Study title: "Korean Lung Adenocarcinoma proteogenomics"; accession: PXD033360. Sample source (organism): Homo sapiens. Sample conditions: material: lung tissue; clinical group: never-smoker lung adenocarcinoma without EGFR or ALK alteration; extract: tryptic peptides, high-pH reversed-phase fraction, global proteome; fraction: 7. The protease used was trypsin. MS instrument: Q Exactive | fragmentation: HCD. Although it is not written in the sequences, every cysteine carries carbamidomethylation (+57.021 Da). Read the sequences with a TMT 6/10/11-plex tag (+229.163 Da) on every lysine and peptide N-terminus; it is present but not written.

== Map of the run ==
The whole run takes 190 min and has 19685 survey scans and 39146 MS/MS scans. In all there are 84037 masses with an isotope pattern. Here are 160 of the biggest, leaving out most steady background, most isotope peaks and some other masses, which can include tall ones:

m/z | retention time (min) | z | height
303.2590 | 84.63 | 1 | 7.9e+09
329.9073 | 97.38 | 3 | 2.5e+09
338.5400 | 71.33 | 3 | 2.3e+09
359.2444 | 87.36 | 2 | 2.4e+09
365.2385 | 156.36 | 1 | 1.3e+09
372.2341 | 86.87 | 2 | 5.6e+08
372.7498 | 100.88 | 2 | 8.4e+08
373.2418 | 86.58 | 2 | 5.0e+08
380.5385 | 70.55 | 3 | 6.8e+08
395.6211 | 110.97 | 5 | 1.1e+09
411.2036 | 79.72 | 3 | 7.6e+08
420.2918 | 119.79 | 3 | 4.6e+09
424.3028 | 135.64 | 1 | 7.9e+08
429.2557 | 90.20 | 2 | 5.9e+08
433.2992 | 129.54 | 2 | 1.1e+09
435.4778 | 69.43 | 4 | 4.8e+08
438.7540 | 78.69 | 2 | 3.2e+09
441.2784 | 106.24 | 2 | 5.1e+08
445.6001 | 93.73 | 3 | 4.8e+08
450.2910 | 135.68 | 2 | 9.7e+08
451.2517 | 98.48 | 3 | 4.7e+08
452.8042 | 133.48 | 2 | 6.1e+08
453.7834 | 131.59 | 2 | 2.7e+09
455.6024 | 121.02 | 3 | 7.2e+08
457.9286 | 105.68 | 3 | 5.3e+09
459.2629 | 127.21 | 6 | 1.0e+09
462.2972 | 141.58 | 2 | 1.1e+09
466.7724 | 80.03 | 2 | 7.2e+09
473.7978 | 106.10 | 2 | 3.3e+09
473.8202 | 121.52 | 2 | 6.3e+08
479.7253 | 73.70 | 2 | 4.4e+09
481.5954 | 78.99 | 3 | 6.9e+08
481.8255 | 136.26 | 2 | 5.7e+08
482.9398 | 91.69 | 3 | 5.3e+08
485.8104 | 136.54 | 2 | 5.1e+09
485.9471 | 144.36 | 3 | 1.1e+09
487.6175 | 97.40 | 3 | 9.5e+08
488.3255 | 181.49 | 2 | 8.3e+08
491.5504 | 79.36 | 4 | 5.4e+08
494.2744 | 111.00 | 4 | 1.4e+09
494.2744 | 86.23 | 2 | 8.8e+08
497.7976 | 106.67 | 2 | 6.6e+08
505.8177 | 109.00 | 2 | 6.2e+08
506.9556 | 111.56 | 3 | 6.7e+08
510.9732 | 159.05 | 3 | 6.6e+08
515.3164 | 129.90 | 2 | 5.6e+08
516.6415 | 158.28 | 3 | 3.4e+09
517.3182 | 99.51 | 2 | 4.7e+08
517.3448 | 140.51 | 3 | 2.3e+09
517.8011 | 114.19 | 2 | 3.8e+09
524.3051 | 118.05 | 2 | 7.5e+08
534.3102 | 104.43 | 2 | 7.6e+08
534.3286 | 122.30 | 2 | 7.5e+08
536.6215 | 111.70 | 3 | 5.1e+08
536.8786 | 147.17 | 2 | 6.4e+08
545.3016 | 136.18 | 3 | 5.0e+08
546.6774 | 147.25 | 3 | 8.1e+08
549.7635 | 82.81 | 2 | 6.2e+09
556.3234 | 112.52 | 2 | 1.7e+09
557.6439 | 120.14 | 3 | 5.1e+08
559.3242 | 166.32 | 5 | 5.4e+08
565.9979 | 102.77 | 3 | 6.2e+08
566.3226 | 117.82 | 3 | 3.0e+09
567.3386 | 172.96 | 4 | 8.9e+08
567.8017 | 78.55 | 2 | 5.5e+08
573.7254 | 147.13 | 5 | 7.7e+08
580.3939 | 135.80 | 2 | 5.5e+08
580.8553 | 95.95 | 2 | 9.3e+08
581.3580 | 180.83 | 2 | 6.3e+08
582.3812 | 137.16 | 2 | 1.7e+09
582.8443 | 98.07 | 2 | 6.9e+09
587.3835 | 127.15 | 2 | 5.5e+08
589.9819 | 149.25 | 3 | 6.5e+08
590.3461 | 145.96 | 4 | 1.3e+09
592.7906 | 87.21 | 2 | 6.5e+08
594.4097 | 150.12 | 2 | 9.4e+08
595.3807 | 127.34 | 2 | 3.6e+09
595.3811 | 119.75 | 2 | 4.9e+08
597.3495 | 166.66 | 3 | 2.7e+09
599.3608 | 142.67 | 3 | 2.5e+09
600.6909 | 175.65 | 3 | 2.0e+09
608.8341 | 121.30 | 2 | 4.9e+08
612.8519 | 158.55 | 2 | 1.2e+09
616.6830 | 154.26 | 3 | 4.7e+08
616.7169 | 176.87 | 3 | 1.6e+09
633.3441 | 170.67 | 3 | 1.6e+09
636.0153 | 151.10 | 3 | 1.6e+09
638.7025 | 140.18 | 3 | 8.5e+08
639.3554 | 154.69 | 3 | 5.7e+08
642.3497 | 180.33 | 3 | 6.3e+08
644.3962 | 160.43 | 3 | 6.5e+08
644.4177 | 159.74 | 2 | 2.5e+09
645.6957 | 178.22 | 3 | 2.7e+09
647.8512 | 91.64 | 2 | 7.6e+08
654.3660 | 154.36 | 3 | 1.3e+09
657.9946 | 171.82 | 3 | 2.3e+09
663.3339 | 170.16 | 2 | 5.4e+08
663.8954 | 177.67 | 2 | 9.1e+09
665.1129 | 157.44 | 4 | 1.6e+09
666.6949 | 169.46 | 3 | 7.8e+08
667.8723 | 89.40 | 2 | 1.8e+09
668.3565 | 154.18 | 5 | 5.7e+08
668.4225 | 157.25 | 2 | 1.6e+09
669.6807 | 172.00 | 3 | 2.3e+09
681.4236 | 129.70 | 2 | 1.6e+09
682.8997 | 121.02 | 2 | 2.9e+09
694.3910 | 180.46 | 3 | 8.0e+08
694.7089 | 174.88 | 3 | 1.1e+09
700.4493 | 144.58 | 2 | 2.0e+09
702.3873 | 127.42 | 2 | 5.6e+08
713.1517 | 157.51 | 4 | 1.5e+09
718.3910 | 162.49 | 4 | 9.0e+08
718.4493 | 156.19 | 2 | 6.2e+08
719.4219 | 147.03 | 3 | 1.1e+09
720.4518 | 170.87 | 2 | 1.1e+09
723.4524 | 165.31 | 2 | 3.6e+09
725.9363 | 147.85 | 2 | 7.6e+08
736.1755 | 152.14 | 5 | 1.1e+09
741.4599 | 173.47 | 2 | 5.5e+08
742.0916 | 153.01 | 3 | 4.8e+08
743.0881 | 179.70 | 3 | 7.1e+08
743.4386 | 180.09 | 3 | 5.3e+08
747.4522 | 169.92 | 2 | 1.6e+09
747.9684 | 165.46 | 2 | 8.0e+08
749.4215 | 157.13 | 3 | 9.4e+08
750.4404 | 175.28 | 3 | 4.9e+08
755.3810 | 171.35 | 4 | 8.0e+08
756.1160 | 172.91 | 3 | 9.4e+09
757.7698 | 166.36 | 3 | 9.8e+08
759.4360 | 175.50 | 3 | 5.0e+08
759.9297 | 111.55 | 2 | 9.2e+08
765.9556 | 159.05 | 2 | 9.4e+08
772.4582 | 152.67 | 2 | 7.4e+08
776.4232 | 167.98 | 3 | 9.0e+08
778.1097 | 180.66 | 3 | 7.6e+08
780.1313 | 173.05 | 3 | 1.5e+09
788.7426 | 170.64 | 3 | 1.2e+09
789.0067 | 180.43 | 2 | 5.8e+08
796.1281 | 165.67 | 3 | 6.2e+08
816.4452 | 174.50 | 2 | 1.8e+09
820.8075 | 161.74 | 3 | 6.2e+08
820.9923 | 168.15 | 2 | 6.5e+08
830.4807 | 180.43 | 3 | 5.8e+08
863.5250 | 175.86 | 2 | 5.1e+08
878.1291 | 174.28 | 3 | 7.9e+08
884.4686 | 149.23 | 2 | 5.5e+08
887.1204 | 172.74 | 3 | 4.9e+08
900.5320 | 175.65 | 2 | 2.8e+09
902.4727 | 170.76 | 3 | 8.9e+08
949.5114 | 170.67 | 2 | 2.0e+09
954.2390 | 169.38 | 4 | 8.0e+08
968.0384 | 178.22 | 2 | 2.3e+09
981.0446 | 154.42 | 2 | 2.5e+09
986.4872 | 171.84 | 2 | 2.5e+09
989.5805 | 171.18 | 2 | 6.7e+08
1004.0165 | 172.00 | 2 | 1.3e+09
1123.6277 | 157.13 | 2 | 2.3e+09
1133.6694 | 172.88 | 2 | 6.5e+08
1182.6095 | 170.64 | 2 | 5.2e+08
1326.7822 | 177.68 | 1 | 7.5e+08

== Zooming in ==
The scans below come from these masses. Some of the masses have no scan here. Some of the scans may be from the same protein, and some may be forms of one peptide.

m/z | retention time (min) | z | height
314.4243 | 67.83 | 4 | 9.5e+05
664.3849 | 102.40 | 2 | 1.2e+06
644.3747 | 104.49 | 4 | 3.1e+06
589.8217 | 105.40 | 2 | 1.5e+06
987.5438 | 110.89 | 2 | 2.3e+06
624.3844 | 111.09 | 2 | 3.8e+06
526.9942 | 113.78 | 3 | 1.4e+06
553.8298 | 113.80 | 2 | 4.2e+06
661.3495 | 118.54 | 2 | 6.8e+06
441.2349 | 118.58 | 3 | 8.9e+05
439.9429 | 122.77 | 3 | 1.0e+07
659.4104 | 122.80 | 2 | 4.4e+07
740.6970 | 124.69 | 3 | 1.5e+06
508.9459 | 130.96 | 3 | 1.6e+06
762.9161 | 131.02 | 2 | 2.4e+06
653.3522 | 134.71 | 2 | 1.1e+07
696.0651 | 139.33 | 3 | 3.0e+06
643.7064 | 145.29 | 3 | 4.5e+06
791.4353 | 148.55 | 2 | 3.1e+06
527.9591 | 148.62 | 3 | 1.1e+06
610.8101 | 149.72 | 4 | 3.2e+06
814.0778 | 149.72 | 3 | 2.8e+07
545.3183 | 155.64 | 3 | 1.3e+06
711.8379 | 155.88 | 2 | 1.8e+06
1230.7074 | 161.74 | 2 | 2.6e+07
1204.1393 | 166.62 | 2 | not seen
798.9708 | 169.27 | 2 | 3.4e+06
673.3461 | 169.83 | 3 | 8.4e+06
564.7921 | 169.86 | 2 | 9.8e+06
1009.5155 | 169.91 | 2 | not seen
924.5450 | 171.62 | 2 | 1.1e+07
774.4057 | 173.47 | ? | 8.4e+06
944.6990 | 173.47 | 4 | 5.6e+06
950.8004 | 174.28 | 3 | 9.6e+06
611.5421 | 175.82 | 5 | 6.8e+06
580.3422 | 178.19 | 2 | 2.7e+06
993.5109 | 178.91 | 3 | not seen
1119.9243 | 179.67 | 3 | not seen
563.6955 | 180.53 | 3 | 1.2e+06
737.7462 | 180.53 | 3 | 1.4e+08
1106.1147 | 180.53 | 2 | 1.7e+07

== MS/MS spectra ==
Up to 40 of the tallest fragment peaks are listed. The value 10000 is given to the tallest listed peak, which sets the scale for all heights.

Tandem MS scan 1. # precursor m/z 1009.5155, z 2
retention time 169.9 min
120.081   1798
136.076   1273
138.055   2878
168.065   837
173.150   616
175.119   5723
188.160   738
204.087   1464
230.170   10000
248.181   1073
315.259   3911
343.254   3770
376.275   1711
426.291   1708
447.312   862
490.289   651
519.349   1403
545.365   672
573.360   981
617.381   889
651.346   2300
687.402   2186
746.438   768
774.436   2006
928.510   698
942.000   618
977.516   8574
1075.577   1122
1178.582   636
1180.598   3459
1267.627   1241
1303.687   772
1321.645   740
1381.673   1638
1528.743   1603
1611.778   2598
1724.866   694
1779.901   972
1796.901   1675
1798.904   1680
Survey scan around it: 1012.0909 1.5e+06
Leading candidate: LM[Oxidation]FNSPGFVEYVVDR
Posterior probability: 99%
Peak identities:
* 175.119 = y1
* 651.346 = y5
* 1180.598 = y10
* 1267.627 = y11
* 1381.673 = y12
* 1528.743 = y13
* 343.254 = b1
* 490.289 = b2
* 1611.778 = y14-CH4SO
* 426.291 = b2-CH4SO
* 573.360 = b3-CH4SO
* 687.402 = b4-CH4SO
* 774.436 = b5-CH4SO
* 928.510 = b7-CH4SO
* 1075.577 = b8-CH4SO
* 1303.687 = b10-CH4SO
* 315.259 = a1
* 977.516 = precursor-CH4SO 2+
* 120.081 = Imm-F
* 136.076 = Imm-Y
* 230.170 = tag ion

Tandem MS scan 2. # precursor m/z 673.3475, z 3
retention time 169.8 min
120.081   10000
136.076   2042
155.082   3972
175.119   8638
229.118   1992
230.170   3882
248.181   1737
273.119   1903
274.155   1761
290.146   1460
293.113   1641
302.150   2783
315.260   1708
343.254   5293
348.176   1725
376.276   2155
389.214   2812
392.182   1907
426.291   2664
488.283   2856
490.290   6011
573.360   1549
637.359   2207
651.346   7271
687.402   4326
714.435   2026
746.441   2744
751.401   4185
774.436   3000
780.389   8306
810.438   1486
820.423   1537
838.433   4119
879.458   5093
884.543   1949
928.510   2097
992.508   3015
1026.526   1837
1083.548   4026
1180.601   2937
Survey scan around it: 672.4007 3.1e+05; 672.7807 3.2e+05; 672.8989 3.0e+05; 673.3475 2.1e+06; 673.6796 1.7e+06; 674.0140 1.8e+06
The same neutral mass as scan 1, at another charge and at about the same time. Recurring here: scan 1's b1, b2, y1, y5 and y10.
Leading candidate: LM[Oxidation]FNSPGFVEYVVDR
Posterior probability: 99%
Peak identities:
* 175.119 = y1
* 290.146 = y2
* 389.214 = y3
* 488.283 = y4
* 651.346 = y5
* 780.389 = y6
* 879.458 = y7
* 1026.526 = y8
* 1083.548 = y9
* 1180.601 = y10
* 343.254 = b1
* 490.290 = b2
* 637.359 = b3
* 751.401 = b4
* 838.433 = b5
* 992.508 = b7
* 273.119 = y2-NH3
* 426.291 = b2-CH4SO
* 573.360 = b3-CH4SO
* 687.402 = b4-CH4SO
* 774.436 = b5-CH4SO
* 820.423 = b5-H2O
* 928.510 = b7-CH4SO
* 315.260 = a1
* 810.438 = a5
* 155.082 = int(PG)
* 229.118 = int(VE)
* 293.113 = int(EY)
* 302.150 = int(PGF)
* 392.182 = int(VEY)
* 120.081 = Imm-F
* 136.076 = Imm-Y
* 230.170 = tag ion

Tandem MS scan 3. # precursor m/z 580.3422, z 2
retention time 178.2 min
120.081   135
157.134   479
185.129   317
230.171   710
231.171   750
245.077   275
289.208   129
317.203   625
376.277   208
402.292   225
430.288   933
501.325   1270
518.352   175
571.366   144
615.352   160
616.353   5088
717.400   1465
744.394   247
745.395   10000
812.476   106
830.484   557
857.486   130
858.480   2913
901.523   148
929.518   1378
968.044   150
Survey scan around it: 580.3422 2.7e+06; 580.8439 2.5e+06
Leading candidate: SLADELALV
Posterior probability: 99%
Peak identities:
* 231.171 = y2
* 317.203 = b1
* 430.288 = b2
* 501.325 = b3
* 616.353 = b4
* 745.395 = b5
* 858.480 = b6
* 929.518 = b7
* 289.208 = a1
* 402.292 = a2
* 717.400 = a5
* 830.484 = a6
* 901.523 = a7
* 157.134 = int(LA-CO)
* 185.129 = int(LA)
* 245.077 = int(DE)
* 230.171 = tag ion

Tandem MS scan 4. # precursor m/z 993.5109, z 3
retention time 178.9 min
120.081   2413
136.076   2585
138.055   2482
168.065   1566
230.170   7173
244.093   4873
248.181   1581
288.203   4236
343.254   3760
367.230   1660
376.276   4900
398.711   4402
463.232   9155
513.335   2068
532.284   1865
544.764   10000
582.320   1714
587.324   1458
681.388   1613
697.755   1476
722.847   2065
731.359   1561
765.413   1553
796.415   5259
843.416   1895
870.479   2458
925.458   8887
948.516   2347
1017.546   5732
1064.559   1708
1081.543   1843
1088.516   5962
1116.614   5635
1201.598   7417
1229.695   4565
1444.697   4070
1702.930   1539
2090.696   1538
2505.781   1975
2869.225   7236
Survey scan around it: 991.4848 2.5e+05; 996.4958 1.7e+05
Leading candidate: HGGTVDEYLQDQLIVFM[Oxidation]ALANGVSR
Posterior probability: 90%
Peak identities:
* 532.284 = y5
* 1081.543 = y10
* 367.230 = b1
* 582.320 = b4
* 681.388 = b5
* 796.415 = b6
* 398.711 = b6 2+
* 925.458 = b7
* 463.232 = b7 2+
* 1088.516 = b8
* 544.764 = b8 2+
* 1201.598 = b9
* 1444.697 = b11
* 722.847 = b11 2+
* 843.416 = b13 2+
* 870.479 = y9-CH4SO
* 1017.546 = y10-CH4SO
* 1116.614 = y11-CH4SO
* 1229.695 = y12-CH4SO
* 244.093 = int(QD)
* 120.081 = Imm-F
* 136.076 = Imm-Y
* 230.170 = tag ion

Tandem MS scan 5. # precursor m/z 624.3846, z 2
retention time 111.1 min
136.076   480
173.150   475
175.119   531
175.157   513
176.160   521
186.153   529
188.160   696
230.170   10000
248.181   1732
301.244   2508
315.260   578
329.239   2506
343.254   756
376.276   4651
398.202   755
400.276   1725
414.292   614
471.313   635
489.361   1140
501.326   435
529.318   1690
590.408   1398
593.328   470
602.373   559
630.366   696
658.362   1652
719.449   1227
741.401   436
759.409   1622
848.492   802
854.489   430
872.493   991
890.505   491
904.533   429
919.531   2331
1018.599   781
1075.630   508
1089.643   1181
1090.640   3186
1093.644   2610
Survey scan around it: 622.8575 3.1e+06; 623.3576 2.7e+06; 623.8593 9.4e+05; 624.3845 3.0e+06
Leading candidate: VAEETIK
Posterior probability: 99%
Peak identities:
* 376.276 = y1
* 489.361 = y2
* 590.408 = y3
* 719.449 = y4
* 848.492 = y5
* 919.531 = y6
* 329.239 = b1
* 400.276 = b2
* 529.318 = b3
* 658.362 = b4
* 759.409 = b5
* 872.493 = b6
* 741.401 = b5-H2O
* 854.489 = b6-H2O
* 301.244 = a1
* 501.326 = a3
* 630.366 = a4
* 230.170 = tag ion

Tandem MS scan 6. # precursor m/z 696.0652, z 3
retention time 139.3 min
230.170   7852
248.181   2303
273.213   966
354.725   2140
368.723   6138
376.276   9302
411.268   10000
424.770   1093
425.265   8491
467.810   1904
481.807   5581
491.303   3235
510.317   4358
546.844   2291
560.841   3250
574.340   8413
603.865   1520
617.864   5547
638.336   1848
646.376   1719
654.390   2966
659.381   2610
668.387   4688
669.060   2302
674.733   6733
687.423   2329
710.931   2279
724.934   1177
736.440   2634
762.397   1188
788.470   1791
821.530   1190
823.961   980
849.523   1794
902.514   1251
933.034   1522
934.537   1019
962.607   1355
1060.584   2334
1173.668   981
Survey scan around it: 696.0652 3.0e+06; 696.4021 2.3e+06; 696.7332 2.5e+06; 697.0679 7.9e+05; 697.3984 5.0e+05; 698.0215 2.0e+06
Leading candidate: unknown

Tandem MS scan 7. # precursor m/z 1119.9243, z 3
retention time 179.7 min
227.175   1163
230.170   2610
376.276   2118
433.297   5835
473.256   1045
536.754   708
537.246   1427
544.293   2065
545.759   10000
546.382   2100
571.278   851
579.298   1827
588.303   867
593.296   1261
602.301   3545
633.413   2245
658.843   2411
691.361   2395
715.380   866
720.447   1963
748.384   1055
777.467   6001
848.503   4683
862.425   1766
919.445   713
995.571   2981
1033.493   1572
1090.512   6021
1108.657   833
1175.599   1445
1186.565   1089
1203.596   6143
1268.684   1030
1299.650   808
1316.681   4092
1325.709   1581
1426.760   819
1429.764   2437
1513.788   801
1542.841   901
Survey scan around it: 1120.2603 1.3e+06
Leading candidate: DQAFGNGNGIIIIAETSTGCLFAGSSLGK via the M+1 peak
Posterior probability: 99%
Peak identities:
* 376.276 = y1
* 433.297 = y2
* 546.382 = y3
* 633.413 = y4
* 720.447 = y5
* 777.467 = y6
* 848.503 = y7
* 995.571 = y8
* 1108.657 = y9
* 1268.684 = y10
* 1325.709 = y11
* 1426.760 = y12
* 1513.788 = y13
* 473.256 = b2
* 544.293 = b3
* 691.361 = b4
* 748.384 = b5
* 862.425 = b6
* 919.445 = b7
* 1033.493 = b8
* 1090.512 = b9
* 1203.596 = b10
* 1316.681 = b11
* 1429.764 = b12
* 1542.841 = b13
* 1186.565 = b10-NH3
* 1299.650 = b11-NH3
* 1175.599 = a10
* 227.175 = int(II)
* 230.170 = tag ion

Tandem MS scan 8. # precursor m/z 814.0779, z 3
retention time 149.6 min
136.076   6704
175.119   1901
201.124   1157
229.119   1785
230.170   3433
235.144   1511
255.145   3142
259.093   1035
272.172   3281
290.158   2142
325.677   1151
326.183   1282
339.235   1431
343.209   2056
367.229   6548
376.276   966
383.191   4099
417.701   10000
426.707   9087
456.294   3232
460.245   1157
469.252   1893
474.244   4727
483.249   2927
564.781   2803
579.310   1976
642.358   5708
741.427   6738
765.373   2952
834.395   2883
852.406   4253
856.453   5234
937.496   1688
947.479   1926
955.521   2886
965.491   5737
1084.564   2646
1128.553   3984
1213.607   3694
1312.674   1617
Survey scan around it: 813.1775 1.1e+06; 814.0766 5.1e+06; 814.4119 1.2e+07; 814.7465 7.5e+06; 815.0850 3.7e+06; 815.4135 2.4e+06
Leading candidate: HPDADSLYVEEVDVGEIAPR
Posterior probability: 99%
Peak identities:
* 175.119 = y1
* 272.172 = y2
* 343.209 = y3
* 456.294 = y4
* 642.358 = y6
* 741.427 = y7
* 856.453 = y8
* 955.521 = y9
* 1084.564 = y10
* 1213.607 = y11
* 1312.674 = y12
* 367.229 = b1
* 579.310 = b3
* 290.158 = b3 2+
* 325.677 = b4 2+
* 765.373 = b5
* 383.191 = b5 2+
* 852.406 = b6
* 426.707 = b6 2+
* 965.491 = b7
* 483.249 = b7 2+
* 1128.553 = b8
* 564.781 = b8 2+
* 255.145 = y2-NH3
* 326.183 = y3-NH3
* 834.395 = b6-H2O
* 417.701 = b6-H2O 2+
* 947.479 = b7-H2O
* 474.244 = b7-H2O 2+
* 339.235 = a1
* 937.496 = a7
* 201.124 = int(SL)
* 229.119 = int(VE)
* 259.093 = int(EE)
* 136.076 = Imm-Y
* 230.170 = tag ion

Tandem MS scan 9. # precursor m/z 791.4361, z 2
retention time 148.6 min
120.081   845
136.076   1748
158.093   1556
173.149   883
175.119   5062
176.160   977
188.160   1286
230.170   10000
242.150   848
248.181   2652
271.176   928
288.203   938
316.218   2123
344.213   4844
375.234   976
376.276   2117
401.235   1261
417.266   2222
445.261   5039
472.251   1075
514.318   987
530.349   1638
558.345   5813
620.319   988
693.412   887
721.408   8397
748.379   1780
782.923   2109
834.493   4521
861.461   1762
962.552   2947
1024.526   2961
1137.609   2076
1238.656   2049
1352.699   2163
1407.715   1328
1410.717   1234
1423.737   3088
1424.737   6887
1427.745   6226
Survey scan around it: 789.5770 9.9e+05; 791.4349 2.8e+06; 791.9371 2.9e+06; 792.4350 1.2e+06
Leading candidate: NTLYLQMNSLR
Posterior probability: 99%
Peak identities:
* 175.119 = y1
* 288.203 = y2
* 375.234 = y3
* 620.319 = y5
* 748.379 = y6
* 861.461 = y7
* 1024.526 = y8
* 1137.609 = y9
* 1238.656 = y10
* 344.213 = b1
* 445.261 = b2
* 558.345 = b3
* 721.408 = b4
* 834.493 = b5
* 962.552 = b6
* 158.093 = y1-NH3
* 271.176 = y2-NH3
* 472.251 = y4-NH3
* 316.218 = a1
* 417.266 = a2
* 530.349 = a3
* 693.412 = a4
* 782.923 = precursor-NH3 2+
* 242.150 = int(LQ)
* 136.076 = Imm-Y
* 230.170 = tag ion

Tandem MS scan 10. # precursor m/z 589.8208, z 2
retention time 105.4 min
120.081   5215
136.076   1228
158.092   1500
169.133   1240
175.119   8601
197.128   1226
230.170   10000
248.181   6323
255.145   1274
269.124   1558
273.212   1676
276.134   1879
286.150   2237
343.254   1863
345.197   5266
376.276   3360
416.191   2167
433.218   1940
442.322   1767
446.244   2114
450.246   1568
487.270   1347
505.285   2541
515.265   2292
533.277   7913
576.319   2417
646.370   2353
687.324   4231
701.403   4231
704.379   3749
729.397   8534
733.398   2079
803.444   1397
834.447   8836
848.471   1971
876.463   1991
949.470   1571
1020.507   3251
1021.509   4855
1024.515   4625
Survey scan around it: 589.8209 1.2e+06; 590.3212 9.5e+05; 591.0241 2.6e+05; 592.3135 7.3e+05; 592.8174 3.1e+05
Leading candidate: DTSPVFQR
Posterior probability: 99%
Peak identities:
* 175.119 = y1
* 450.246 = y3
* 646.370 = y5
* 733.398 = y6
* 834.447 = y7
* 345.197 = b1
* 446.244 = b2
* 533.277 = b3
* 729.397 = b5
* 876.463 = b6
* 158.092 = y1-NH3
* 286.150 = y2-NH3
* 433.218 = y3-NH3
* 515.265 = b3-H2O
* 505.285 = a3
* 701.403 = a5
* 848.471 = a6
* 169.133 = int(PV-CO)
* 197.128 = int(PV)
* 276.134 = int(FQ)
* 120.081 = Imm-F
* 230.170 = tag ion

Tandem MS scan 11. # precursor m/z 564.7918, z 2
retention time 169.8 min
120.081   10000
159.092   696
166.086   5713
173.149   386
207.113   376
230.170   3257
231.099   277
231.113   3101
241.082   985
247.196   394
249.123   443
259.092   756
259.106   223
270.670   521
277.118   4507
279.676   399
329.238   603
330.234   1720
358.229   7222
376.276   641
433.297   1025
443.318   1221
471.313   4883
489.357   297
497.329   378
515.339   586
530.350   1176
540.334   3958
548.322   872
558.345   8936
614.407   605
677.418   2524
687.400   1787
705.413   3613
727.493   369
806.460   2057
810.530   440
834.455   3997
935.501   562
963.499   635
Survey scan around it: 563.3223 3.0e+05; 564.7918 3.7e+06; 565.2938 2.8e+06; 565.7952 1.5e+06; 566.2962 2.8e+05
Leading candidate: QLSFEEF
Posterior probability: 99%
Peak identities:
* 166.086 = y1
* 358.229 = b1
* 471.313 = b2
* 558.345 = b3
* 705.413 = b4
* 834.455 = b5
* 963.499 = b6
* 277.118 = y2-H2O
* 540.334 = b3-H2O
* 687.400 = b4-H2O
* 330.234 = a1
* 443.318 = a2
* 530.350 = a3
* 677.418 = a4
* 806.460 = a5
* 935.501 = a6
* 231.099 = int(EE-CO)
* 241.082 = int(EE-H2O)
* 259.092 = int(EE)
* 120.081 = Imm-F
* 230.170 = tag ion

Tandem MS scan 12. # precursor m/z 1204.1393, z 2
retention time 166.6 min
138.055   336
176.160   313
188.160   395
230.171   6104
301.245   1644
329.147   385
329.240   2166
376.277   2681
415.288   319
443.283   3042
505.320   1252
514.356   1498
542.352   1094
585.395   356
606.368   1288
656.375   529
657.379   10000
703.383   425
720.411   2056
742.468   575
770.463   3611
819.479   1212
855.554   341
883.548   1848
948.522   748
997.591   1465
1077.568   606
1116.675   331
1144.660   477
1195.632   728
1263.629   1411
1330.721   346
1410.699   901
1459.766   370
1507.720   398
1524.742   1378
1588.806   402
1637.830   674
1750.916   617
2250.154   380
Leading candidate: VNVDIINFGEEEVNTEK
Posterior probability: 99%
Peak identities:
* 376.277 = y1
* 505.320 = y2
* 606.368 = y3
* 720.411 = y4
* 819.479 = y5
* 948.522 = y6
* 1077.568 = y7
* 1263.629 = y9
* 1410.699 = y10
* 1524.742 = y11
* 1637.830 = y12
* 1750.916 = y13
* 329.240 = b1
* 443.283 = b2
* 542.352 = b3
* 657.379 = b4
* 770.463 = b5
* 883.548 = b6
* 997.591 = b7
* 1144.660 = b8
* 1330.721 = b10
* 1459.766 = b11
* 1588.806 = b12
* 703.383 = y4-NH3
* 1507.720 = y11-NH3
* 301.245 = a1
* 415.288 = a2
* 514.356 = a3
* 742.468 = a5
* 855.554 = a6
* 1195.632 = precursor-NH3 2+
* 329.147 = int(NVD)
* 230.171 = tag ion

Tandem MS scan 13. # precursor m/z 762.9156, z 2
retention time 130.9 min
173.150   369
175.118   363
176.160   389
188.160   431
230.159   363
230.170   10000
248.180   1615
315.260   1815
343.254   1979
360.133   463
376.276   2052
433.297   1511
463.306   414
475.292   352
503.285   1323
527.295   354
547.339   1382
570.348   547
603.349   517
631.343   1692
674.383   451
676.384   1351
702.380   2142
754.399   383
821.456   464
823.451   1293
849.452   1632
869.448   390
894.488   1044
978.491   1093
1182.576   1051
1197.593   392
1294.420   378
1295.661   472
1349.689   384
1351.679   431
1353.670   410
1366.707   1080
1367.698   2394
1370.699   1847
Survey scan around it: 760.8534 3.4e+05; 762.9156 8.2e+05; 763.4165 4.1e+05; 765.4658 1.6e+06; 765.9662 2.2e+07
Leading candidate: LCQAFENGK
Posterior probability: 99%
Peak identities:
* 376.276 = y1
* 433.297 = y2
* 547.339 = y3
* 676.384 = y4
* 823.451 = y5
* 894.488 = y6
* 1182.576 = y8
* 343.254 = b1
* 503.285 = b2
* 631.343 = b3
* 702.380 = b4
* 849.452 = b5
* 978.491 = b6
* 315.260 = a1
* 475.292 = a2
* 603.349 = a3
* 674.383 = a4
* 821.456 = a5
* 754.399 = precursor-NH3 2+
* 360.133 = int(CQA)
* 230.170 = tag ion

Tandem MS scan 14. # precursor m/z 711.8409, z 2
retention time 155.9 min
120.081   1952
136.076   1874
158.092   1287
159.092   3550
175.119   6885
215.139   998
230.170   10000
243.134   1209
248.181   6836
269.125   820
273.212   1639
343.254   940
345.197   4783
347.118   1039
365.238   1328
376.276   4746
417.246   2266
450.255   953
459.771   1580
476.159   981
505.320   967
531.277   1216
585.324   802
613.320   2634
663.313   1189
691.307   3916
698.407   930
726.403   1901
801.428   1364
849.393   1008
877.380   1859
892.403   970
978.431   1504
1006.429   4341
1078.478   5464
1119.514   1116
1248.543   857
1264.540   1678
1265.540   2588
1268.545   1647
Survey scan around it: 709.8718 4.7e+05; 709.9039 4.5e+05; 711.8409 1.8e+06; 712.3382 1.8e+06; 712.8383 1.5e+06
Leading candidate: DWCWELER
Posterior probability: 90%
Peak identities:
* 175.119 = y1
* 417.246 = y3
* 892.403 = y6
* 1078.478 = y7
* 345.197 = b1
* 531.277 = b2
* 691.307 = b3
* 877.380 = b4
* 1006.429 = b5
* 1119.514 = b6
* 158.092 = y1-NH3
* 663.313 = a3
* 849.393 = a4
* 978.431 = a5
* 215.139 = int(EL-CO)
* 243.134 = int(EL)
* 347.118 = int(WC)
* 476.159 = int(CWE)
* 159.092 = Imm-W
* 230.170 = tag ion

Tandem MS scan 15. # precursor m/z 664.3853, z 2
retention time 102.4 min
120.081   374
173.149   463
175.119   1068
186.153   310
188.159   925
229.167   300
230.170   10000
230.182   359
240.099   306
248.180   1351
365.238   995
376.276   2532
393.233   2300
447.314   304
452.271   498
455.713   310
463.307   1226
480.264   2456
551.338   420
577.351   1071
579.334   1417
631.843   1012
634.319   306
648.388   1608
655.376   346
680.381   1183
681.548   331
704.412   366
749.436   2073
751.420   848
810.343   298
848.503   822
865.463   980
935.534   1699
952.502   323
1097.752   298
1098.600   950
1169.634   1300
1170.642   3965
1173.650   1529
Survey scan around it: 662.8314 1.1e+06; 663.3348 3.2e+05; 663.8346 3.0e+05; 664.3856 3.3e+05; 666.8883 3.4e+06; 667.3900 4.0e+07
Leading candidate: YSVTANSK
Posterior probability: 99%
Peak identities:
* 376.276 = y1
* 463.307 = y2
* 577.351 = y3
* 648.388 = y4
* 749.436 = y5
* 848.503 = y6
* 935.534 = y7
* 393.233 = b1
* 480.264 = b2
* 579.334 = b3
* 680.381 = b4
* 751.420 = b5
* 865.463 = b6
* 952.502 = b7
* 365.238 = a1
* 452.271 = a2
* 551.338 = a3
* 655.376 = precursor-H2O 2+
* 230.170 = tag ion

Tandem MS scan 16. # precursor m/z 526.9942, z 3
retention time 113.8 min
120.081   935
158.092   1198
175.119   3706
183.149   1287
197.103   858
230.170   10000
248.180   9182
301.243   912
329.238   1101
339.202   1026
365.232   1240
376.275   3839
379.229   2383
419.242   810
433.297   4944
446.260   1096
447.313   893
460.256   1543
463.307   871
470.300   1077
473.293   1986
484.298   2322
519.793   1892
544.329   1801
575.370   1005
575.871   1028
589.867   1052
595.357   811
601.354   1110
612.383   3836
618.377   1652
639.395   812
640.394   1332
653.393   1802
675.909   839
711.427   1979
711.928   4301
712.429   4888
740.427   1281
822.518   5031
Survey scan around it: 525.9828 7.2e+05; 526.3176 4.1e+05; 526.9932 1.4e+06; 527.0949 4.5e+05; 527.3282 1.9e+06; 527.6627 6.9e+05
Leading candidate: VSGAGRPLPLQVR
Posterior probability: 99%
Peak identities:
* 175.119 = y1
* 612.383 = y5
* 822.518 = y7
* 329.238 = b1
* 473.293 = b3
* 544.329 = b4
* 601.354 = b5
* 379.229 = b6 2+
* 484.298 = b8 2+
* 653.393 = b11 2+
* 158.092 = y1-NH3
* 595.357 = y5-NH3
* 740.427 = b6-NH3
* 419.242 = b7-NH3 2+
* 301.243 = a1
* 339.202 = int(PLQ)
* 230.170 = tag ion

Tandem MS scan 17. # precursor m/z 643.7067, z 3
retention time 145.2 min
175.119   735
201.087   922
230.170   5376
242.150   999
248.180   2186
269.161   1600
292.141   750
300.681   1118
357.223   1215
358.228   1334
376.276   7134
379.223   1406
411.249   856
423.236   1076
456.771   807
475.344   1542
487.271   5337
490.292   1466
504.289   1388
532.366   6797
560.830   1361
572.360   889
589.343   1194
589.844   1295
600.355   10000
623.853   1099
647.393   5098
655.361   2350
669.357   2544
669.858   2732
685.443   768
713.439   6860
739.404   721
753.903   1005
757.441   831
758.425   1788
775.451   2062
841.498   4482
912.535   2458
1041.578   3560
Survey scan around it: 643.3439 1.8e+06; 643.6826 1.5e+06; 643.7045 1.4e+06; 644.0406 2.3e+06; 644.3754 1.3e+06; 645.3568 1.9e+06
Leading candidate: QELIQAEIQN[Deamidated]GVK
Posterior probability: 99%
Peak identities:
* 376.276 = y1
* 475.344 = y2
* 532.366 = y3
* 647.393 = y4
* 775.451 = y5
* 358.228 = b1
* 487.271 = b2
* 600.355 = b3
* 713.439 = b4
* 841.498 = b5
* 912.535 = b6
* 1041.578 = b7
* 758.425 = y5-NH3
* 572.360 = a3
* 685.443 = a4
* 201.087 = int(AE)
* 242.150 = int(IQ)
* 230.170 = tag ion

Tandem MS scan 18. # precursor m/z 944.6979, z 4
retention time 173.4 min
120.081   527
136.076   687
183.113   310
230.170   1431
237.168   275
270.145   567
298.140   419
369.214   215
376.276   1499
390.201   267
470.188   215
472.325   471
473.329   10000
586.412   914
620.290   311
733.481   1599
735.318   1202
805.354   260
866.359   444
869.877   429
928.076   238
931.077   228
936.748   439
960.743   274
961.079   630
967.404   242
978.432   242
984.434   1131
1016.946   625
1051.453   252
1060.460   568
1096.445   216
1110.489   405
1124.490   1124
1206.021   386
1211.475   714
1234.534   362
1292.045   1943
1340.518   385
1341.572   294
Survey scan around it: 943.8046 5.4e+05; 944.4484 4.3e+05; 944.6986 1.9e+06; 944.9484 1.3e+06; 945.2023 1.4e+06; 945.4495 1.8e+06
Leading candidate: CTEDMTEDELREFFSQYGDVM[Oxidation]DVFIPK
Posterior probability: 99%
Peak identities:
* 376.276 = y1
* 473.329 = y2
* 237.168 = y2 2+
* 586.412 = y3
* 733.481 = y4
* 390.201 = b1
* 620.290 = b3
* 735.318 = b4
* 866.359 = b5
* 967.404 = b6
* 1096.445 = b7
* 1211.475 = b8
* 1340.518 = b9
* 805.354 = b11 2+
* 869.877 = b12 2+
* 1016.946 = b14 2+
* 1060.460 = b15 2+
* 1124.490 = b16 2+
* 1206.021 = b17 2+
* 1234.534 = b18 2+
* 1292.045 = b19 2+
* 1341.572 = b20 2+
* 1051.453 = b15-H2O 2+
* 120.081 = Imm-F
* 136.076 = Imm-Y
* 230.170 = tag ion

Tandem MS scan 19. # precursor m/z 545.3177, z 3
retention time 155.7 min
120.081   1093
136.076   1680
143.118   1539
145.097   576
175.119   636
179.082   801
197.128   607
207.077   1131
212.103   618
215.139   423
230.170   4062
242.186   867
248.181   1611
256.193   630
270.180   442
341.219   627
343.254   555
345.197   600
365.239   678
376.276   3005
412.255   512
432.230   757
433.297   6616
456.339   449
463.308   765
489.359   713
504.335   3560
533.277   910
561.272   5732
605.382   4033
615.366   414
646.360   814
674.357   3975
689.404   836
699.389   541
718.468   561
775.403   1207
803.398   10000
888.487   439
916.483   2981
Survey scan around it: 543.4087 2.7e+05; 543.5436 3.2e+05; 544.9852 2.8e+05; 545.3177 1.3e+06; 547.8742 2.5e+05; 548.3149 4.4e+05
Leading candidate: DSEIELLTAGK
Posterior probability: 99%
Peak identities:
* 376.276 = y1
* 433.297 = y2
* 504.335 = y3
* 605.382 = y4
* 718.468 = y5
* 345.197 = b1
* 432.230 = b2
* 561.272 = b3
* 674.357 = b4
* 803.398 = b5
* 916.483 = b6
* 533.277 = a3
* 646.360 = a4
* 775.403 = a5
* 888.487 = a6
* 197.128 = int(LT-H2O)
* 215.139 = int(LT)
* 230.170 = tag ion

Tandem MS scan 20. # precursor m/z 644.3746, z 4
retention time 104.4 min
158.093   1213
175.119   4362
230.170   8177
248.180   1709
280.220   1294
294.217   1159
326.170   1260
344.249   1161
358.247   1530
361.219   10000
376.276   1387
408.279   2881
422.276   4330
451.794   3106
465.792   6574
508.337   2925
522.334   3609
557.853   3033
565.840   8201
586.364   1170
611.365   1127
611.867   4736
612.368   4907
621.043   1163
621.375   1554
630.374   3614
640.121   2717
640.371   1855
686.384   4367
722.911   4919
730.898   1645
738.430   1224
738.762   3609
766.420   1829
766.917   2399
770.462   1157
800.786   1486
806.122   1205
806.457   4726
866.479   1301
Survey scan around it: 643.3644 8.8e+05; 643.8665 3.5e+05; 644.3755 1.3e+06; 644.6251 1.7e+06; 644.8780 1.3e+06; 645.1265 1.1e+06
Leading candidate: KQQSIAGSADSKPIDVSR
Posterior probability: 99%
Peak identities:
* 175.119 = y1
* 361.219 = y3
* 686.384 = y6
* 565.840 = y8 2+
* 730.898 = y12 2+
* 866.479 = y15 2+
* 294.217 = b1 2+
* 358.247 = b2 2+
* 422.276 = b3 2+
* 465.792 = b4 2+
* 522.334 = b5 2+
* 557.853 = b6 2+
* 586.364 = b7 2+
* 722.911 = b10 2+
* 766.420 = b11 2+
* 630.374 = b12 3+
* 738.762 = b15 3+
* 158.093 = y1-NH3
* 640.121 = precursor-NH3 4+
* 326.170 = int(PID)
* 230.170 = tag ion
* 640.371 = precursor-NH3 4+ iso1
* 766.917 = b11 2+ iso1

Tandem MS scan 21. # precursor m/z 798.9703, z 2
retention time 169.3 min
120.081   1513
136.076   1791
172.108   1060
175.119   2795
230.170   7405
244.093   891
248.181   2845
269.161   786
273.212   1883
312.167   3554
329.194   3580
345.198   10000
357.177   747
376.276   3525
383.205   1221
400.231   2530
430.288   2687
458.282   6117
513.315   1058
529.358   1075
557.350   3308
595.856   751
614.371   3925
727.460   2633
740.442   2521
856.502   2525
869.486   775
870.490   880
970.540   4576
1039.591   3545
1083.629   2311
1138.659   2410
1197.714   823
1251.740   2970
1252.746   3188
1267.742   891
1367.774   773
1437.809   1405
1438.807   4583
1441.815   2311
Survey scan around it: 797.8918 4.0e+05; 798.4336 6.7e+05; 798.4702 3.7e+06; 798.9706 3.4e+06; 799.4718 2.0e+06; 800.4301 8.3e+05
Leading candidate: unidentified
Part of the spectrum fits: DLVGIENLIAPGR, charge 2, m/z 798.47; its peaks: y1 175.119, y3 329.194, y4 400.231, b2 458.282, y5 513.315, b3 557.350, b4 614.371, b5 727.460, y7 740.442, b6 856.502, y8 869.486, b7 970.540, y10 1039.591, b8 1083.629, y11 1138.659, y12 1251.740, b10 1267.742

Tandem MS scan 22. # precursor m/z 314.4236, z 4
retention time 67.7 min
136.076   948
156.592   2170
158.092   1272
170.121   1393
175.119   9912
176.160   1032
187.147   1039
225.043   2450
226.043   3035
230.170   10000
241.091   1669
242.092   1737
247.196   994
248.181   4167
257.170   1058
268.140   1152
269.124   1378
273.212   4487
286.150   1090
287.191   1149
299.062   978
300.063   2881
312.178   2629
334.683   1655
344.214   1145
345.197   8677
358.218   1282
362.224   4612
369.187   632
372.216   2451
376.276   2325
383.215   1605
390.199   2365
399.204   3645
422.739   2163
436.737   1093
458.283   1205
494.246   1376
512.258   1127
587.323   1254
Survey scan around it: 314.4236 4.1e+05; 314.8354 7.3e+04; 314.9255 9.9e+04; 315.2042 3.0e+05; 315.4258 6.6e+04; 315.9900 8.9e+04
Leading candidate: DIEREAHR
Posterior probability: 99%
Peak identities:
* 175.119 = y1
* 312.178 = y2
* 156.592 = y2 2+
* 383.215 = y3
* 512.258 = y4
* 334.683 = y5 2+
* 399.204 = y6 2+
* 345.197 = b1
* 458.283 = b2
* 587.323 = b3
* 372.216 = b4 2+
* 436.737 = b5 2+
* 158.092 = y1-NH3
* 494.246 = y4-H2O
* 390.199 = y6-H2O 2+
* 268.140 = int(ER-H2O)
* 286.150 = int(ER)
* 230.170 = tag ion

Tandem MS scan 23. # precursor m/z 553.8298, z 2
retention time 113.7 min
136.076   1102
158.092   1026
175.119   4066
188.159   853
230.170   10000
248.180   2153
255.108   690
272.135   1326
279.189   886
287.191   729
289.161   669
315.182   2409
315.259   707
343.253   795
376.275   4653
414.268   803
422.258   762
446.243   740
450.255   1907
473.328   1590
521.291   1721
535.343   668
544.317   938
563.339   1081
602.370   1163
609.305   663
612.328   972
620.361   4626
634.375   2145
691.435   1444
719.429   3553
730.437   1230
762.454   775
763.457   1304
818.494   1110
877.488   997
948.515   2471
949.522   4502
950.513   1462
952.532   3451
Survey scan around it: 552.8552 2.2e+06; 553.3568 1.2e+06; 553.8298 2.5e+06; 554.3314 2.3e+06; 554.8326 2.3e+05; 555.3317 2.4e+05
Leading candidate: GYIGVVNR
Posterior probability: 99%
Peak identities:
* 175.119 = y1
* 289.161 = y2
* 544.317 = y5
* 287.191 = b1
* 450.255 = b2
* 563.339 = b3
* 620.361 = b4
* 719.429 = b5
* 818.494 = b6
* 158.092 = y1-NH3
* 272.135 = y2-NH3
* 422.258 = a2
* 535.343 = a3
* 691.435 = a5
* 136.076 = Imm-Y
* 230.170 = tag ion

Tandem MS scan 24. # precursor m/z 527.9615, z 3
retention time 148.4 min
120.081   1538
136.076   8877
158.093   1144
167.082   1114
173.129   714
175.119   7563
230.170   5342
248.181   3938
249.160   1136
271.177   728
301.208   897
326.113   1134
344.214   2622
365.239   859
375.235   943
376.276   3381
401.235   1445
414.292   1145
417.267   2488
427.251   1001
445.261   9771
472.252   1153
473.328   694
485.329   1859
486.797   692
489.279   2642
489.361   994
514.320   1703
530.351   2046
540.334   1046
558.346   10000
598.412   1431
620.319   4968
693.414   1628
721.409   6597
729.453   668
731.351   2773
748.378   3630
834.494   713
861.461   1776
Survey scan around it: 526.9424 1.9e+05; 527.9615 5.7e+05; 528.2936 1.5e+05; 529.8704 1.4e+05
The same neutral mass as scan 9, in a different charge state and at about the same time. The peaks in common include scan 9's b3, b4, b5, y1, y3, y5, y6 and y7.
Leading candidate: NTLYLQMNSLR
Posterior probability: 90%
Peak identities:
* 175.119 = y1
* 375.235 = y3
* 489.279 = y4
* 620.319 = y5
* 748.378 = y6
* 861.461 = y7
* 344.214 = b1
* 445.261 = b2
* 558.346 = b3
* 721.409 = b4
* 834.494 = b5
* 158.093 = y1-NH3
* 271.177 = y2-NH3
* 472.252 = y4-NH3
* 731.351 = y6-NH3
* 427.251 = b2-H2O
* 540.334 = b3-H2O
* 417.267 = a2
* 530.351 = a3
* 693.414 = a4
* 136.076 = Imm-Y
* 230.170 = tag ion

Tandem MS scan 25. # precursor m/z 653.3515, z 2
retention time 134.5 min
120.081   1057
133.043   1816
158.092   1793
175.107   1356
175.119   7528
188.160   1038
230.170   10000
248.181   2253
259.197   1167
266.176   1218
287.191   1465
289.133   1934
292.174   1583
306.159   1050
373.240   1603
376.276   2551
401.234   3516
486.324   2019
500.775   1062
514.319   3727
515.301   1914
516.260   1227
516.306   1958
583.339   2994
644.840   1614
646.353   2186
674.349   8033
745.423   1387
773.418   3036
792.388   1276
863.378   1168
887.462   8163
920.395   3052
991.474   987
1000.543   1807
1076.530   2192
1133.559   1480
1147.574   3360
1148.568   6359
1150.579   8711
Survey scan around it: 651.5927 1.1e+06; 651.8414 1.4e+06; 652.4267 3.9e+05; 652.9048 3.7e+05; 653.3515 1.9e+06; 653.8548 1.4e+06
Leading candidate: GNLCVNLMR
Posterior probability: 99%
Peak identities:
* 175.119 = y1
* 306.159 = y2
* 792.388 = y6
* 287.191 = b1
* 401.234 = b2
* 514.319 = b3
* 674.349 = b4
* 773.418 = b5
* 887.462 = b6
* 1000.543 = b7
* 158.092 = y1-NH3
* 289.133 = y2-NH3
* 516.260 = y4-NH3
* 259.197 = a1
* 373.240 = a2
* 486.324 = a3
* 646.353 = a4
* 745.423 = a5
* 644.840 = precursor-NH3 2+
* 133.043 = Imm-C(cam)
* 230.170 = tag ion

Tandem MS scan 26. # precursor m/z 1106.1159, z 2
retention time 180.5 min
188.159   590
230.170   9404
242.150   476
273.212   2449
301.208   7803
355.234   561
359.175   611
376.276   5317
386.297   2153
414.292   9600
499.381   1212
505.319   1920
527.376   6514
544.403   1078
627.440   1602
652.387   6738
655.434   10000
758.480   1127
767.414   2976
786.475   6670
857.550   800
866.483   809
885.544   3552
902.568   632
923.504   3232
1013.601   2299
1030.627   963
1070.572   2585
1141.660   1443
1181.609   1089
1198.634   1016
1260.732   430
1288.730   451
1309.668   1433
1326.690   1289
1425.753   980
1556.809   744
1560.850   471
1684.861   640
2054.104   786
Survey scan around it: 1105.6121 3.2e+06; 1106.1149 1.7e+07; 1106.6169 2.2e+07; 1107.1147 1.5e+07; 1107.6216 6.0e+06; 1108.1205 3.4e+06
Leading candidate: ALLQMVQQFGVDFEK
Posterior probability: 99%
Peak identities:
* 376.276 = y1
* 505.319 = y2
* 652.387 = y3
* 767.414 = y4
* 866.483 = y5
* 923.504 = y6
* 1070.572 = y7
* 1198.634 = y8
* 1326.690 = y9
* 1425.753 = y10
* 1556.809 = y11
* 1684.861 = y12
* 301.208 = b1
* 414.292 = b2
* 527.376 = b3
* 655.434 = b4
* 786.475 = b5
* 885.544 = b6
* 1013.601 = b7
* 1141.660 = b8
* 1288.730 = b9
* 1181.609 = y8-NH3
* 1309.668 = y9-NH3
* 273.212 = a1
* 386.297 = a2
* 499.381 = a3
* 627.440 = a4
* 758.480 = a5
* 857.550 = a6
* 1260.732 = a9
* 242.150 = int(LQ)
* 355.234 = int(LLQ)
* 359.175 = int(QMV)
* 230.170 = tag ion

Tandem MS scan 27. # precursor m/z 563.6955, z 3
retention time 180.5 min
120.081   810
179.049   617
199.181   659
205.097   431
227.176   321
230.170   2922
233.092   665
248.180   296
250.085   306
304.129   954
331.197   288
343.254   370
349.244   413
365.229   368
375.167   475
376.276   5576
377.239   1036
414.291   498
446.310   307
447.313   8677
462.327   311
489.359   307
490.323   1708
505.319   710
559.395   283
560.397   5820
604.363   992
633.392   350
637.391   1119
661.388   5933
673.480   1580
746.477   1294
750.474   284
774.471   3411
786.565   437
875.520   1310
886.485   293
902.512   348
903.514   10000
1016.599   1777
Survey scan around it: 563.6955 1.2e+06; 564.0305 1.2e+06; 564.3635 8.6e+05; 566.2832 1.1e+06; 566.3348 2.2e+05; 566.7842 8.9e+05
Leading candidate: FLNGLEILLAK
Posterior probability: 99%
Peak identities:
* 376.276 = y1
* 447.313 = y2
* 560.397 = y3
* 673.480 = y4
* 786.565 = y5
* 377.239 = b1
* 490.323 = b2
* 604.363 = b3
* 661.388 = b4
* 774.471 = b5
* 903.514 = b6
* 1016.599 = b7
* 886.485 = b6-NH3
* 349.244 = a1
* 462.327 = a2
* 633.392 = a4
* 746.477 = a5
* 875.520 = a6
* 199.181 = int(IL-CO)
* 227.176 = int(IL)
* 120.081 = Imm-F
* 230.170 = tag ion

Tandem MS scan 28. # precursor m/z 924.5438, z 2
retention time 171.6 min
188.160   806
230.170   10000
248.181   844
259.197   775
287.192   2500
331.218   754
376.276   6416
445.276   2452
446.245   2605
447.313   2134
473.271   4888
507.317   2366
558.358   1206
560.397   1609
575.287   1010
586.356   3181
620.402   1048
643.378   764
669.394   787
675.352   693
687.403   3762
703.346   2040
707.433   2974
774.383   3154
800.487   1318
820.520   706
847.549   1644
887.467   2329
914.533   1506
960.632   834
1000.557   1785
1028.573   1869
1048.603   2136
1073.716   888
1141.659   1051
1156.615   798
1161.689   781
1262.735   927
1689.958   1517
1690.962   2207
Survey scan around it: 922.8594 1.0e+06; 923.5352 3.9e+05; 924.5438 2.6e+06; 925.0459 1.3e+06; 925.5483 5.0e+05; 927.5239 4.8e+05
Leading candidate: GWLTINNISLMK
Posterior probability: 99%
Peak identities:
* 376.276 = y1
* 507.317 = y2
* 620.402 = y3
* 707.433 = y4
* 820.520 = y5
* 1048.603 = y7
* 1161.689 = y8
* 1262.735 = y9
* 287.192 = b1
* 473.271 = b2
* 586.356 = b3
* 687.403 = b4
* 800.487 = b5
* 914.533 = b6
* 1028.573 = b7
* 1141.659 = b8
* 669.394 = b4-H2O
* 259.197 = a1
* 445.276 = a2
* 558.358 = a3
* 230.170 = tag ion

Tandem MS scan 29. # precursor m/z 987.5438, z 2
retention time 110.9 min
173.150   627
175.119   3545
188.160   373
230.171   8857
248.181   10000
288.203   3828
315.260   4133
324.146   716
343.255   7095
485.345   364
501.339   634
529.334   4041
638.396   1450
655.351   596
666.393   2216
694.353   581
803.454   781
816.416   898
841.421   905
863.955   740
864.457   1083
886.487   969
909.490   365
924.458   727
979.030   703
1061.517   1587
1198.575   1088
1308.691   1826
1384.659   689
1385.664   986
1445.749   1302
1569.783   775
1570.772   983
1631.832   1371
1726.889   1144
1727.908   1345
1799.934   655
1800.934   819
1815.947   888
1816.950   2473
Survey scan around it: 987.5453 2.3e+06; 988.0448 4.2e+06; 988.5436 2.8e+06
Leading candidate: none found

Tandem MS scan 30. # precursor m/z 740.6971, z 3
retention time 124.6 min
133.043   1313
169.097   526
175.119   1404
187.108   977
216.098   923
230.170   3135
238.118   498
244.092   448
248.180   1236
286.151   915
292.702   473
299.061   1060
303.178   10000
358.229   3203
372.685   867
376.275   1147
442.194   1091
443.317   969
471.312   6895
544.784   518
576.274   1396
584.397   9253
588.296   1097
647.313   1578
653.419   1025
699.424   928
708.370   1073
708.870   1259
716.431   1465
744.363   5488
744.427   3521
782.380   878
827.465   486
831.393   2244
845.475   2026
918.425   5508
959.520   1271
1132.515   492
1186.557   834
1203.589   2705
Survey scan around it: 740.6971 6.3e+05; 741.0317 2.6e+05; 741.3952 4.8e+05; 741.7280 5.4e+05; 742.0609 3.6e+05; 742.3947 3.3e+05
Leading candidate: QLLCTNEDVSSPASADQR
Posterior probability: 99%
Peak identities:
* 175.119 = y1
* 303.178 = y2
* 576.274 = y5
* 647.313 = y6
* 744.363 = y7
* 372.685 = y7 2+
* 831.393 = y8
* 918.425 = y9
* 1132.515 = y11
* 358.229 = b1
* 471.312 = b2
* 584.397 = b3
* 744.427 = b4
* 845.475 = b5
* 959.520 = b6
* 1203.589 = b8
* 286.151 = y2-NH3
* 827.465 = b5-H2O
* 1186.557 = b8-NH3
* 443.317 = a2
* 716.431 = a4
* 169.097 = int(PA)
* 187.108 = int(VS)
* 216.098 = int(TN)
* 244.092 = int(NE)
* 442.194 = int(PASAD)
* 133.043 = Imm-C(cam)
* 230.170 = tag ion

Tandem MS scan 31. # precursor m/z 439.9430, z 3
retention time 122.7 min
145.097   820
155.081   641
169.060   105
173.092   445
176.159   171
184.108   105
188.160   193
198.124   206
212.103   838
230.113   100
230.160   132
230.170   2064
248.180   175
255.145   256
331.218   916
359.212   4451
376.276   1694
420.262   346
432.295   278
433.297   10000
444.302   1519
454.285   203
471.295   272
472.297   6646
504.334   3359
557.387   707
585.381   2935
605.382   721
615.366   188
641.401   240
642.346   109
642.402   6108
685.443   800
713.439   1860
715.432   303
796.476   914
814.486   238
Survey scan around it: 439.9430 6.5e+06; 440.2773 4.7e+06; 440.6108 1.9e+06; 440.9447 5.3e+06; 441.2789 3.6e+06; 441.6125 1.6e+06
Leading candidate: ELIGATAGK
Posterior probability: 99%
Peak identities:
* 376.276 = y1
* 433.297 = y2
* 504.334 = y3
* 605.382 = y4
* 359.212 = b1
* 472.297 = b2
* 585.381 = b3
* 642.402 = b4
* 713.439 = b5
* 814.486 = b6
* 715.432 = y6-H2O
* 454.285 = b2-H2O
* 796.476 = b6-H2O
* 331.218 = a1
* 444.302 = a2
* 557.387 = a3
* 685.443 = a5
* 145.097 = int(AT-CO)
* 155.081 = int(AT-H2O)
* 173.092 = int(AT)
* 212.103 = int(GAT-H2O)
* 230.113 = int(GAT)
* 230.170 = tag ion

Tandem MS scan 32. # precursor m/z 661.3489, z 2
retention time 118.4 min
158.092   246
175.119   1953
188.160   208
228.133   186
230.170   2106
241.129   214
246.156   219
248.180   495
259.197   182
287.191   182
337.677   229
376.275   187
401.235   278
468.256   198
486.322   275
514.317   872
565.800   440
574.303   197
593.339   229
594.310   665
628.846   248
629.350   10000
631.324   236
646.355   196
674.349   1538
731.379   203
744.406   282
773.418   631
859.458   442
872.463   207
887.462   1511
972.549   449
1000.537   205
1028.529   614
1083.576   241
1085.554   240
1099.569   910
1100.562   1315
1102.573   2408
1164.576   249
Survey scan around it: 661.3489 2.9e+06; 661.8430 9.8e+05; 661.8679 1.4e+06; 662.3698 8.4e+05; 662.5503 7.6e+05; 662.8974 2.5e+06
Against scan 25, the neutral mass is about 15.99 Da heavier. Shared peaks include scan 25's b1, b2, b3, b4, b5, b6, b7 and y1.
Leading candidate: GNLCVNLM[Oxidation]R
Posterior probability: 99%
Peak identities:
* 175.119 = y1
* 287.191 = b1
* 401.235 = b2
* 514.317 = b3
* 674.349 = b4
* 773.418 = b5
* 887.462 = b6
* 1000.537 = b7
* 158.092 = y1-NH3
* 631.324 = y5-NH3
* 1083.576 = b8-CH4SO
* 259.197 = a1
* 486.322 = a3
* 646.355 = a4
* 972.549 = a7
* 629.350 = precursor-CH4SO 2+
* 230.170 = tag ion

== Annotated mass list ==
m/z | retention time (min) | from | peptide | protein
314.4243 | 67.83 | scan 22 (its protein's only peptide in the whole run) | DIEREAHR | MISP3 (rests on one peptide)
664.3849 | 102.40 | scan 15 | YSVTANSK | LDHB
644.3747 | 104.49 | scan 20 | KQQSIAGSADSKPIDVSR | AIMP1
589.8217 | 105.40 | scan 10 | DTSPVFQR | MDN1
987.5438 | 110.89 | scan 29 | unknown | -
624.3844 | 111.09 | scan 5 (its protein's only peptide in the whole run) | VAEETIK | MPHOSPH8 (rests on one peptide)
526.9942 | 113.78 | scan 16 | VSGAGRPLPLQVR | CELSR1
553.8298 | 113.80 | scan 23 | GYIGVVNR | DNM2 (or a close relative)
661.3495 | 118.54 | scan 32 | GNLCVNLM[Oxidation]R | C1QB
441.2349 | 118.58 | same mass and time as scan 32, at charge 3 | GNLCVNLM[Oxidation]R | C1QB
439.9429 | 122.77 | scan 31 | ELIGATAGK | ASL
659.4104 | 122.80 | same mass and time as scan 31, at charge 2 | ELIGATAGK | ASL
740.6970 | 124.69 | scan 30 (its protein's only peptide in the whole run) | QLLCTNEDVSSPASADQR | SFXN4 (rests on one peptide)
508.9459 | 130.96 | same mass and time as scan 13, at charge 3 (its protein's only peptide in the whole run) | LCQAFENGK | ARHGAP45 (rests on one peptide)
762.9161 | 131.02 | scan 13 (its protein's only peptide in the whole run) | LCQAFENGK | ARHGAP45 (rests on one peptide)
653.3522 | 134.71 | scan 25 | GNLCVNLMR | C1QB
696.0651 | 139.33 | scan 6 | unknown | -
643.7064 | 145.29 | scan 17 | QELIQAEIQN[Deamidated]GVK | AIMP1
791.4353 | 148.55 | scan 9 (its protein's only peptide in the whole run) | NTLYLQMNSLR | IGHV3-30-5 (or a close relative) (rests on one peptide)
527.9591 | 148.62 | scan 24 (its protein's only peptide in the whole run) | NTLYLQMNSLR | IGHV3-30-5 (or a close relative) (rests on one peptide)
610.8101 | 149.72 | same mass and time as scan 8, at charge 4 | HPDADSLYVEEVDVGEIAPR | AIMP1
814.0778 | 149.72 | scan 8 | HPDADSLYVEEVDVGEIAPR | AIMP1
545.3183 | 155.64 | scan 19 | DSEIELLTAGK | MDN1
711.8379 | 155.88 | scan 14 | DWCWELER | MTMR12
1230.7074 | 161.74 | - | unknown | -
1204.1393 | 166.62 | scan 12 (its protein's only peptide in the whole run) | VNVDIINFGEEEVNTEK | PIPSL (or a close relative) (rests on one peptide)
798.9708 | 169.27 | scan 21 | unknown | -
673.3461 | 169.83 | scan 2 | LM[Oxidation]FNSPGFVEYVVDR | PSMD5
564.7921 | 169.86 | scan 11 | QLSFEEF | S100A9
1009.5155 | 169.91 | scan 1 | LM[Oxidation]FNSPGFVEYVVDR | PSMD5
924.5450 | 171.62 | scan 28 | GWLTINNISLMK | DNM2
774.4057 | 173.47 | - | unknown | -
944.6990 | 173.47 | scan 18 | CTEDMTEDELREFFSQYGDVM[Oxidation]DVFIPK | TARDBP
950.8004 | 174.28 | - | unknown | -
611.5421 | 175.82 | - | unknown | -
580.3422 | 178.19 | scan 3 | SLADELALV | LDHB
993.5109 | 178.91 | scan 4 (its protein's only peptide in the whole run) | HGGTVDEYLQDQLIVFM[Oxidation]ALANGVSR | RTCA (rests on one peptide)
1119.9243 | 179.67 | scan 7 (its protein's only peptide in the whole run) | DQAFGNGNGIIIIAETSTGCLFAGSSLGK via the M+1 peak | RTCA (rests on one peptide)
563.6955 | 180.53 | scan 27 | FLNGLEILLAK | MDN1
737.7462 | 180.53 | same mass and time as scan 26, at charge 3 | ALLQMVQQFGVDFEK | DNM2
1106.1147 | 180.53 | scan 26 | ALLQMVQQFGVDFEK | DNM2

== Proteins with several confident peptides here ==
- Scans 3 and 15: 2 peptides of L-lactate dehydrogenase B chain (LDHB, P07195). These scans cover residues 44-52 and 84-91 of its 334 residues.
- Scans 4 and 7: 2 peptides of RNA 3'-terminal phosphate cyclase (RTCA, O00442). These scans cover residues 237-265 and 287-311 of its 366 residues.
- Scans 8, 17 and 20: 3 peptides of Aminoacyl tRNA synthase complex-interacting multifunctional protein 1 (AIMP1, Q12904). These scans cover residues 64-76, 137-154 and 168-187 of its 312 residues.
- Scans 10, 19 and 27: 3 peptides of Midasin (MDN1, Q9NU22). These scans cover residues 118-125, 1503-1513 and 3773-3783 of its 5596 residues.
- Scans 23, 26 and 28: 3 peptides of Dynamin-2 (DNM2, P50570). These scans cover residues 230-237, 328-342 and 524-535 of its 870 residues. 1 of the peptides could also come from a close relative.